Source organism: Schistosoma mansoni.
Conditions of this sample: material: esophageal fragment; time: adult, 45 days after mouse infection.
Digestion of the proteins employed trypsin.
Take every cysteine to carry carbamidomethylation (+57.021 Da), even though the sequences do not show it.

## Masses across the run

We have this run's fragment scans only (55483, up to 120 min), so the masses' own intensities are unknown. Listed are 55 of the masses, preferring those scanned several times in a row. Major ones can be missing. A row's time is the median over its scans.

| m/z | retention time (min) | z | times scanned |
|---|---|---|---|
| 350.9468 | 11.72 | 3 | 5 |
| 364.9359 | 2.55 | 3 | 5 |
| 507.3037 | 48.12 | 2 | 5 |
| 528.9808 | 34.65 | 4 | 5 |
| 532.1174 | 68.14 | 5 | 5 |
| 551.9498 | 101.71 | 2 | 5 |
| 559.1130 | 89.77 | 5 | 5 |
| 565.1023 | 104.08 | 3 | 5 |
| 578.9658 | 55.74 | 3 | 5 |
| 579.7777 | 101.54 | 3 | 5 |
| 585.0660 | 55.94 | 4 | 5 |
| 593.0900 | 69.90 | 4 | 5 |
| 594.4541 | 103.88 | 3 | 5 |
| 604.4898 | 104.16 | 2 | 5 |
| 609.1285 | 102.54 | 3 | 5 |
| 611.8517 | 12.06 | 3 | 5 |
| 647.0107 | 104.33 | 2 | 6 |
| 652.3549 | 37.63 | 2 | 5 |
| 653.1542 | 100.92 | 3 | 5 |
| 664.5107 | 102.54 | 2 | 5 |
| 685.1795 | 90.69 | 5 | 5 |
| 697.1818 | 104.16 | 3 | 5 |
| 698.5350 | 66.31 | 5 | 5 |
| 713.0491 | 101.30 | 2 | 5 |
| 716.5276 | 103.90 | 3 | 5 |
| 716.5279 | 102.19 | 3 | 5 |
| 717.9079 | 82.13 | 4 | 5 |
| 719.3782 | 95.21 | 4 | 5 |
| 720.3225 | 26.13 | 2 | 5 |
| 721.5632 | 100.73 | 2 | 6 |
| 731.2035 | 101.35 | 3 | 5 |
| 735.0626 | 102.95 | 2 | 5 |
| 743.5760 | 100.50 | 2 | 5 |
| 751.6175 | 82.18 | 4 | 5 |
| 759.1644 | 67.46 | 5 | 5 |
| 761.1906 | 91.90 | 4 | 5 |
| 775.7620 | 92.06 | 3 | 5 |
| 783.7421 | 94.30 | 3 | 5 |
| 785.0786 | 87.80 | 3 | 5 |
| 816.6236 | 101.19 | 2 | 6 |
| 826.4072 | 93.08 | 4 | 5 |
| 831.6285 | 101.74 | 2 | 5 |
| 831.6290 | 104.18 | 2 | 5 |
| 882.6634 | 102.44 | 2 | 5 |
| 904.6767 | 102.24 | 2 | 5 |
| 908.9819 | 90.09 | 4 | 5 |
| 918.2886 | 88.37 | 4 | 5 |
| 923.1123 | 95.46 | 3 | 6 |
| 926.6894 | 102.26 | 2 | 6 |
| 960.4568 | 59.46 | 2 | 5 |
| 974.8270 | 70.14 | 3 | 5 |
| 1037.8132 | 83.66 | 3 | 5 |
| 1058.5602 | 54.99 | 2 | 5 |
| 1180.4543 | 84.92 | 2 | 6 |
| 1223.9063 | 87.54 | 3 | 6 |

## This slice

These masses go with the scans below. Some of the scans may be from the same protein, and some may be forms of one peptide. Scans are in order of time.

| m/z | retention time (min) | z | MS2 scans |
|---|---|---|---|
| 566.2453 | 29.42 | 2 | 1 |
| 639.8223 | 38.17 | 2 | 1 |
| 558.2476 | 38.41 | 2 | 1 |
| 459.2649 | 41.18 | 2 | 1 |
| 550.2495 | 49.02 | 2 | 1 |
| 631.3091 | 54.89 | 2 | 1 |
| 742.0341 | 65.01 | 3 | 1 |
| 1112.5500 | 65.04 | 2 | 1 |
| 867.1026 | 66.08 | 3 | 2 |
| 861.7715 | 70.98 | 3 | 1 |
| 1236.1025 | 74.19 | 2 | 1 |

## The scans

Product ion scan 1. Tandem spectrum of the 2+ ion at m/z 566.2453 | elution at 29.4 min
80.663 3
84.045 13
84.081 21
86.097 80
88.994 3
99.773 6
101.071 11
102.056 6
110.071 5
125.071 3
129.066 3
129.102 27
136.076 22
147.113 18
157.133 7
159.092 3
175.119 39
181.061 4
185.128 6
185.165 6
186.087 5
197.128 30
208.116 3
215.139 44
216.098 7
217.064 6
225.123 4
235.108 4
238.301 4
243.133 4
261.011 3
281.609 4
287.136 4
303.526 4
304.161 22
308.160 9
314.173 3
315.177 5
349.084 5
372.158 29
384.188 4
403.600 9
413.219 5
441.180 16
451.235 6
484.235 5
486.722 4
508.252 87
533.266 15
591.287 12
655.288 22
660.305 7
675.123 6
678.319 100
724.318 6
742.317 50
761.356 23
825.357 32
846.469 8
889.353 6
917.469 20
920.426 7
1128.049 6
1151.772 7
Top candidate: ELM[+15.9949]SM[+15.9949]GFER, 99%
Protein: UV excision repair protein RAD23 (Rad23, A9CBJ4)
Fragment matches:
84.045 → imm E-18
86.097 → imm L/I
102.056 → a1
175.119 → y1
215.139 → a2
225.123 → b2-18
243.133 → b2
287.136 → y2-17
304.161 → y2
372.158 → b3-18
508.252 → y4
591.287 → y5-64
655.288 → y5
678.319 → y6-64
742.317 → y6
825.357 → y7-64
889.353 → y7

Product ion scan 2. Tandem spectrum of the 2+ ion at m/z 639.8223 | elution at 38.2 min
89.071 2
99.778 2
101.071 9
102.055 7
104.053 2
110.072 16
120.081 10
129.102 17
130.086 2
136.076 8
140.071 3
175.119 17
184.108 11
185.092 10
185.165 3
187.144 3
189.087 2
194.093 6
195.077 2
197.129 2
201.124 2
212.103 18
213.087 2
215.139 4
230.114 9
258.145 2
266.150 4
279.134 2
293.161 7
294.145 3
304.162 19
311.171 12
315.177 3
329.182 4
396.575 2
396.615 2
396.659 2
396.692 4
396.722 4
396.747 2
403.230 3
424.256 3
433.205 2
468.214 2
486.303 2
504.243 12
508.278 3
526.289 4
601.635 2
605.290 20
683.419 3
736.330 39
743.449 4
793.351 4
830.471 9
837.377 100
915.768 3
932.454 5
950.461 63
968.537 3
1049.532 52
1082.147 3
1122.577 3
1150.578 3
Top candidate: QTVLTMTAEER, 99%
Protein: UV excision repair protein RAD23 (Rad23, A9CBJ4)
Fragment matches:
101.071 → a1
102.055 → imm E
104.053 → imm M
175.119 → y1
187.144 → int LT-28
197.129 → int LT-18
201.124 → int TV
212.103 → b2-18
213.087 → b2-17
215.139 → int LT
230.114 → b2
294.145 → y5-18^2
304.162 → y2
311.171 → b3-18
329.182 → b3
424.256 → b4-18
433.205 → y3
504.243 → y4
526.289 → b5-17
605.290 → y5
736.330 → y6
837.377 → y7
932.454 → y8-18
950.461 → y8
1049.532 → y9
1150.578 → y10

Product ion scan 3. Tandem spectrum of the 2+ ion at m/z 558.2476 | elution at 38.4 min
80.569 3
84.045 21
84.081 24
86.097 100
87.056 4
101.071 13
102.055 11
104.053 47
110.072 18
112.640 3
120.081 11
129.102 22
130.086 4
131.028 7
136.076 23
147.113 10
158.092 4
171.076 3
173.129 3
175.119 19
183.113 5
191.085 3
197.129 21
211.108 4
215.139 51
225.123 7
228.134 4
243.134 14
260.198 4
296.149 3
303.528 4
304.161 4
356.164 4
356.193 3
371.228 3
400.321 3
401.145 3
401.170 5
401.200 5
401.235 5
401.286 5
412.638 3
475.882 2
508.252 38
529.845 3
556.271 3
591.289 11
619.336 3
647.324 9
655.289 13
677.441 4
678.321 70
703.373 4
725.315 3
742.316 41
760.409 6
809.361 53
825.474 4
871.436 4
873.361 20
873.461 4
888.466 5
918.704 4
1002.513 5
Against scan 1, this peptide measures about 16.00 Da lighter. Shared peaks include scan 1's b2, y1, y2, y4, y5 and y6. Moved by the same mass: scan 1's y7 to 873.361.
Top candidate: ELMSM[+15.9949]GFER, 99%
Protein: UV excision repair protein RAD23 (Rad23, A9CBJ4)
Fragment matches:
84.045 → imm E-18
86.097 → imm L/I
102.055 → a1
104.053 → imm M
120.081 → imm F
158.092 → y1-17
175.119 → y1
215.139 → a2
225.123 → b2-18
243.134 → b2
304.161 → y2
356.164 → b3-18
508.252 → y4
591.289 → y5-64
655.289 → y5
678.321 → y6-64
742.316 → y6
809.361 → y7-64
873.361 → y7

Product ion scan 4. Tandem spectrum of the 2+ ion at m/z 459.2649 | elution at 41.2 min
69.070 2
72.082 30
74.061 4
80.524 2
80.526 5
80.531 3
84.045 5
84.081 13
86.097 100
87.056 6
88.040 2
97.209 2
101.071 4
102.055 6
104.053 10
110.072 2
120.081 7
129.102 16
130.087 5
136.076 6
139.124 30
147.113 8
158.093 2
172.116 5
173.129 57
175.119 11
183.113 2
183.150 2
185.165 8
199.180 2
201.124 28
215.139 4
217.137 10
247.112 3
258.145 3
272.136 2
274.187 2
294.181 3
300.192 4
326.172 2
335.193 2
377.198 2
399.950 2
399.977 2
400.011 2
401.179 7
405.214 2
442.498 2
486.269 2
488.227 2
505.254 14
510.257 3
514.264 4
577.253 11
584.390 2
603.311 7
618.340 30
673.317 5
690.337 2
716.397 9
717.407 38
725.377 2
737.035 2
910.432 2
Top candidate: SLVIQAMR, 99%
Protein: UV excision repair protein RAD23 (Rad23, A9CBJ4)
Fragment matches:
72.082 → imm V
84.045 → imm Q-17
86.097 → imm L/I
101.071 → imm Q
104.053 → imm M
158.093 → y1-17
173.129 → a2
175.119 → y1
183.113 → b2-18
201.124 → b2
300.192 → b3
377.198 → y3
488.227 → y4-17
505.254 → y4
618.340 → y5
717.407 → y6

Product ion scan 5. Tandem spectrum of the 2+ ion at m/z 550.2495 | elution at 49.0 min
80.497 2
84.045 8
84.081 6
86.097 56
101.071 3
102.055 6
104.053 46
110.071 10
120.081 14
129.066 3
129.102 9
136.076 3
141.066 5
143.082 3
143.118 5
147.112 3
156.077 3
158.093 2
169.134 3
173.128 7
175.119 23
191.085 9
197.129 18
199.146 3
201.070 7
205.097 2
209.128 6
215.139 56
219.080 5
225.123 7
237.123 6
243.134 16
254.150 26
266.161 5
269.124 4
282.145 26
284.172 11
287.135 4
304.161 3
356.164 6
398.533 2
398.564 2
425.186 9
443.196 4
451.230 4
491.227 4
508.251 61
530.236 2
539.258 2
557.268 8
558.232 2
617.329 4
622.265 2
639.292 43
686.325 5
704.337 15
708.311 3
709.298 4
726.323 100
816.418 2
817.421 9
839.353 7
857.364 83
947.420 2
Against scan 3, the neutral mass is about 16.00 Da lighter. Recurring here: that scan's b2, y1, y2 and y4. Shifted by that mass: that scan's y5 to 639.292, y6 to 726.323, y7 to 857.364.
Top candidate: ELMSMGFER, 99%
Protein: UV excision repair protein RAD23 (Rad23, A9CBJ4)
Fragment matches:
84.045 → imm E-18
86.097 → imm L/I
102.055 → a1
104.053 → imm M
120.081 → imm F
158.093 → y1-17
175.119 → y1
191.085 → int MS-28
201.070 → int MS-18
205.097 → int GF
215.139 → a2
219.080 → int MS
225.123 → b2-18
243.134 → b2
287.135 → y2-17
304.161 → y2
356.164 → b3-18
443.196 → b4-18
451.230 → y3
491.227 → y4-17
508.251 → y4
622.265 → y5-17
639.292 → y5
708.311 → y6-18
709.298 → y6-17
726.323 → y6
839.353 → y7-18
857.364 → y7

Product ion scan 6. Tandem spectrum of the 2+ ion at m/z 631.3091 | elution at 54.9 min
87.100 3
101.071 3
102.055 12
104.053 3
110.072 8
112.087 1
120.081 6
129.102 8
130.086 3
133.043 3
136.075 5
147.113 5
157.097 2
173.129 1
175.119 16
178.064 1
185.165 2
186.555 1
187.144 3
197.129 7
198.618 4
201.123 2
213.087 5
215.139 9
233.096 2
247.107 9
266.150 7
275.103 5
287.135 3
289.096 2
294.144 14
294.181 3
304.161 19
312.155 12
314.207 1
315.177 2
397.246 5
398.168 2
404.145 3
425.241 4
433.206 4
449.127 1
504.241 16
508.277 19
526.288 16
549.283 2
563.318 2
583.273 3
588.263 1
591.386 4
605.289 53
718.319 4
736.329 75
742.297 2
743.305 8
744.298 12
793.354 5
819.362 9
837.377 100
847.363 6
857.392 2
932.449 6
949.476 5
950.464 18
Compared with scan 2, the neutral mass is about 17.03 Da lighter. Shared peaks include scan 2's y1, y2, y3, y4, y5, y6, y7 and y8. Moved by the same mass: that scan's b2 to 213.087, b3 to 312.155.
Top candidate: [-17.0265]-QTVLTMTAEER, 99%
Protein: UV excision repair protein RAD23 (Rad23, A9CBJ4)
Fragment matches:
101.071 → imm Q
102.055 → imm E
104.053 → imm M
112.087 → imm R-17
173.129 → int TV-28
175.119 → y1
187.144 → int LT-28
197.129 → int LT-18
201.123 → int TV
213.087 → b2
215.139 → int LT
233.096 → int TM
287.135 → y2-17
294.144 → b3-18
304.161 → y2
312.155 → b3
314.207 → int TVL
397.246 → a4
425.241 → b4
433.206 → y3
504.241 → y4
508.277 → b5-18
526.288 → b5
588.263 → y5-17
605.289 → y5
718.319 → y6-18
736.329 → y6
819.362 → y7-18
837.377 → y7
932.449 → y8-18
950.464 → y8

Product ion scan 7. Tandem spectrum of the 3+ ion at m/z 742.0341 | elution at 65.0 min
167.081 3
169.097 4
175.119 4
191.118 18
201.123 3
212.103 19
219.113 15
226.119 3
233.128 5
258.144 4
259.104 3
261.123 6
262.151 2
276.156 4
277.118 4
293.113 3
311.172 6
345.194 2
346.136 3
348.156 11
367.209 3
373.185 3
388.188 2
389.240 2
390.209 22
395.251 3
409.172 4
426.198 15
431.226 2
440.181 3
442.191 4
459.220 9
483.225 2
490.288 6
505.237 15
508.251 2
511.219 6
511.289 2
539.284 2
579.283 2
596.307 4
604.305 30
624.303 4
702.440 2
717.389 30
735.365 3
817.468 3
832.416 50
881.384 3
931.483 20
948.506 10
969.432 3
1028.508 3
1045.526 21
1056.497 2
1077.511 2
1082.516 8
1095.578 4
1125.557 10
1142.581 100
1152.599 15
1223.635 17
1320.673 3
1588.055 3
Top candidate: AFEYLSSGNIPNVDIVDQSR, 99%
Protein: UV excision repair protein RAD23 (Rad23, A9CBJ4)
Fragment matches:
175.119 → y1
191.118 → a2
201.123 → int LS
212.103 → int PN
219.113 → b2
259.104 → int SGN
262.151 → y2
277.118 → int FE
293.113 → int EY
311.172 → int PNV
346.136 → int SSGN
348.156 → b3
373.185 → y3-17
390.209 → y3
426.198 → int PNVD
440.181 → int FEY
483.225 → a4
505.237 → y4
511.219 → b4
539.284 → int PNVDI
596.307 → a5
604.305 → y5
624.303 → b5
717.389 → y6
832.416 → y7
931.483 → y8
969.432 → b9
1028.508 → y9-17
1045.526 → y9
1082.516 → b10
1125.557 → y10-17
1142.581 → y10

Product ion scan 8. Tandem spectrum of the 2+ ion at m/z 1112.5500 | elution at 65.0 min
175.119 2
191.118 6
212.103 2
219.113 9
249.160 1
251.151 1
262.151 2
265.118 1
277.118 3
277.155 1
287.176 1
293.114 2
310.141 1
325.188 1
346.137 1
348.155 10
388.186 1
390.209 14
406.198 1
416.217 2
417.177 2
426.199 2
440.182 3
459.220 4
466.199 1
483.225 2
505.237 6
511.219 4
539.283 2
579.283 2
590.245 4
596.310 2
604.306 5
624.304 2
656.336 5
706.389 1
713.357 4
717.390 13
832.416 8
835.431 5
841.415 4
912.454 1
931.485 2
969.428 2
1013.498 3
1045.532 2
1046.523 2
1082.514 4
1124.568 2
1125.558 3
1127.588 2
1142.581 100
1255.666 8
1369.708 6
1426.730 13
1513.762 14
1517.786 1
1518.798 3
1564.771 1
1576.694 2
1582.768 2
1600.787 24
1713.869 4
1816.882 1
Same neutral mass as scan 7, at another charge and at about the same time. Shared peaks include that scan's y3, y4, y5, y6, y7, y8, y9 and y10.
Top candidate: AFEYLSSGNIPNVDIVDQSR, 99%
Protein: UV excision repair protein RAD23 (Rad23, A9CBJ4)
Fragment matches:
175.119 → y1
191.118 → a2
212.103 → int PN
219.113 → b2
249.160 → int YL-28
262.151 → y2
265.118 → int EY-28
277.118 → int FE
277.155 → int YL
293.114 → int EY
325.188 → int NIP
346.137 → int SSGN
348.155 → b3
388.186 → int EYL-18
390.209 → y3
406.198 → int EYL
426.199 → int PNVD
440.182 → int FEY
483.225 → a4
505.237 → y4
511.219 → b4
539.283 → int PNVDI
596.310 → a5
604.306 → y5
624.304 → b5
717.390 → y6
832.416 → y7
931.485 → y8
969.428 → b9
1045.532 → y9
1082.514 → b10
1124.568 → y10-18
1125.558 → y10-17
1142.581 → y10
1255.666 → y11
1369.708 → y12
1426.730 → y13
1513.762 → y14
1600.787 → y15
1713.869 → y16
1816.882 → b17-18

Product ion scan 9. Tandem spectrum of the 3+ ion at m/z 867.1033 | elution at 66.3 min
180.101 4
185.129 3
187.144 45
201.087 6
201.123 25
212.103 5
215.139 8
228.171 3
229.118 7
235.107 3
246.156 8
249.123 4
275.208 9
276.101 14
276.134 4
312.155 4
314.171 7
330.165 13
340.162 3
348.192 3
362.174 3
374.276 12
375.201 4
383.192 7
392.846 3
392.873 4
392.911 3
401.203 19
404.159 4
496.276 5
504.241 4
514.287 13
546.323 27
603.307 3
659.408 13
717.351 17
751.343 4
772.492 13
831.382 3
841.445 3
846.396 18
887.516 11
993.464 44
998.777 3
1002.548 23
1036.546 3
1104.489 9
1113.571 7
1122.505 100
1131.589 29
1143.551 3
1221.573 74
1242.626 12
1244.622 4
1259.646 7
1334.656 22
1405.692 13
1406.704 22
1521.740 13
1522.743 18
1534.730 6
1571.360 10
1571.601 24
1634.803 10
Top candidate: TLM[+15.9949]QQTFVLDFQEDDLIGDVKK, 99%
Protein: UV excision repair protein RAD23 (Rad23, A9CBJ4)
Fragment matches:
187.144 → a2
215.139 → b2
275.208 → y2
348.192 → int TFV
362.174 → b3
374.276 → y3
404.159 → int M[+15.9949]QQ
504.241 → int LDFQ
546.323 → y5
659.408 → y6
772.492 → y7
887.516 → y8
1002.548 → y9
1113.571 → y10-18
1131.589 → y10
1242.626 → y11-17
1259.646 → y11
1406.704 → y12
1521.740 → y13
1522.743 → y13 isotope

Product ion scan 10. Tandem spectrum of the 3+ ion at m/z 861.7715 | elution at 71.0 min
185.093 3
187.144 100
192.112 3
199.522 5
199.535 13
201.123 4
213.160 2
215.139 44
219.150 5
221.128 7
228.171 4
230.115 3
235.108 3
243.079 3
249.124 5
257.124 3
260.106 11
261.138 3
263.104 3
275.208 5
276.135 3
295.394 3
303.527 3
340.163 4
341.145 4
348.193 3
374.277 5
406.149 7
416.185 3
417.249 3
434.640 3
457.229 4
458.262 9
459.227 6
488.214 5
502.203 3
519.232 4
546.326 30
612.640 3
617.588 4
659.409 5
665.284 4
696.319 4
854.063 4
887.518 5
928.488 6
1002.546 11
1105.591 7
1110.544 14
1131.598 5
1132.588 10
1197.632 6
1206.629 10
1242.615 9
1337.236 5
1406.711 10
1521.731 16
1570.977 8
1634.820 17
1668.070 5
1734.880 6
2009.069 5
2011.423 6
Compared with scan 9, this peptide measures about 16.00 Da lighter. Shared peaks include scan 9's y3, y5, y6, y8, y9, y10, y12 and y13.
Top candidate: TLMQQTFVLDFQEDDLIGDVKK, 99%
Protein: UV excision repair protein RAD23 (Rad23, A9CBJ4)
Fragment matches:
187.144 → a2
213.160 → int VL
215.139 → b2
221.128 → int TF-28
228.171 → int VK
230.115 → int QT
235.108 → int DF-28
249.124 → int TF
257.124 → int QQ
260.106 → int MQ
263.104 → int DF
275.208 → y2
276.135 → int FQ
348.193 → int TFV
374.277 → y3
457.229 → int DDLI
546.326 → y5
659.409 → y6
887.518 → y8
1002.546 → y9
1131.598 → y10
1242.615 → y11-17
1406.711 → y12
1521.731 → y13
1634.820 → y14

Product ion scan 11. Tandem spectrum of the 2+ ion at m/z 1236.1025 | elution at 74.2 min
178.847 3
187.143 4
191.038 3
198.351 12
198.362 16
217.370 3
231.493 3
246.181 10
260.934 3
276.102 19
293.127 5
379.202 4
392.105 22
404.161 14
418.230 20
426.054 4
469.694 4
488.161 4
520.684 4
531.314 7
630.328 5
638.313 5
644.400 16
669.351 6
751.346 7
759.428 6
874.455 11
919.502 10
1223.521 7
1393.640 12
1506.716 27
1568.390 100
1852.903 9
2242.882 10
Against scan 9, this peptide measures about 128.10 Da lighter. Shifted by that mass: scan 9's y3 to 246.181 (y2 here), y5 to 418.230 (y4 here), y6 to 531.314 (y5 here), y7 to 644.400 (y6 here), y8 to 759.428 (y7 here).
Top candidate: TLM[+15.9949]QQTFVLDFQEDDLIGDVK, 90%
Protein: UV excision repair protein RAD23 (Rad23, A9CBJ4)
Fragment matches:
187.143 → a2
246.181 → y2
404.161 → int M[+15.9949]QQ
418.230 → y4
488.161 → int QEDD
531.314 → y5
644.400 → y6
759.428 → y7
874.455 → y8
1393.640 → y12
1506.716 → y13

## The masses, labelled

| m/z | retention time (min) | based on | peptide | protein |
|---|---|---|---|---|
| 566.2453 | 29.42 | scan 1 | ELM[+15.9949]SM[+15.9949]GFER | Rad23 |
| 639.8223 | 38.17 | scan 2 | QTVLTMTAEER | Rad23 |
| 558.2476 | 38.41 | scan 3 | ELMSM[+15.9949]GFER | Rad23 |
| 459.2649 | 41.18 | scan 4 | SLVIQAMR | Rad23 |
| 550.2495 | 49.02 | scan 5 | ELMSMGFER | Rad23 |
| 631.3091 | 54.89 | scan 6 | [-17.0265]-QTVLTMTAEER | Rad23 |
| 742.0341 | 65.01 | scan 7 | AFEYLSSGNIPNVDIVDQSR | Rad23 |
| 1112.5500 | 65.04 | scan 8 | AFEYLSSGNIPNVDIVDQSR | Rad23 |
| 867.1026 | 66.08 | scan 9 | TLM[+15.9949]QQTFVLDFQEDDLIGDVKK | Rad23 |
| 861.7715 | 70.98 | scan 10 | TLMQQTFVLDFQEDDLIGDVKK | Rad23 |
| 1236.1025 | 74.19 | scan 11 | TLM[+15.9949]QQTFVLDFQEDDLIGDVK | Rad23 |

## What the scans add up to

- Scans 1, 2, 3, 4, 5, 6, 7, 8, 9, 10 and 11: 6 peptides of UV excision repair protein RAD23 (Rad23, A9CBJ4). These scans cover residues 7-28, 159-175, 184-203 and 300-310 of its 354 residues.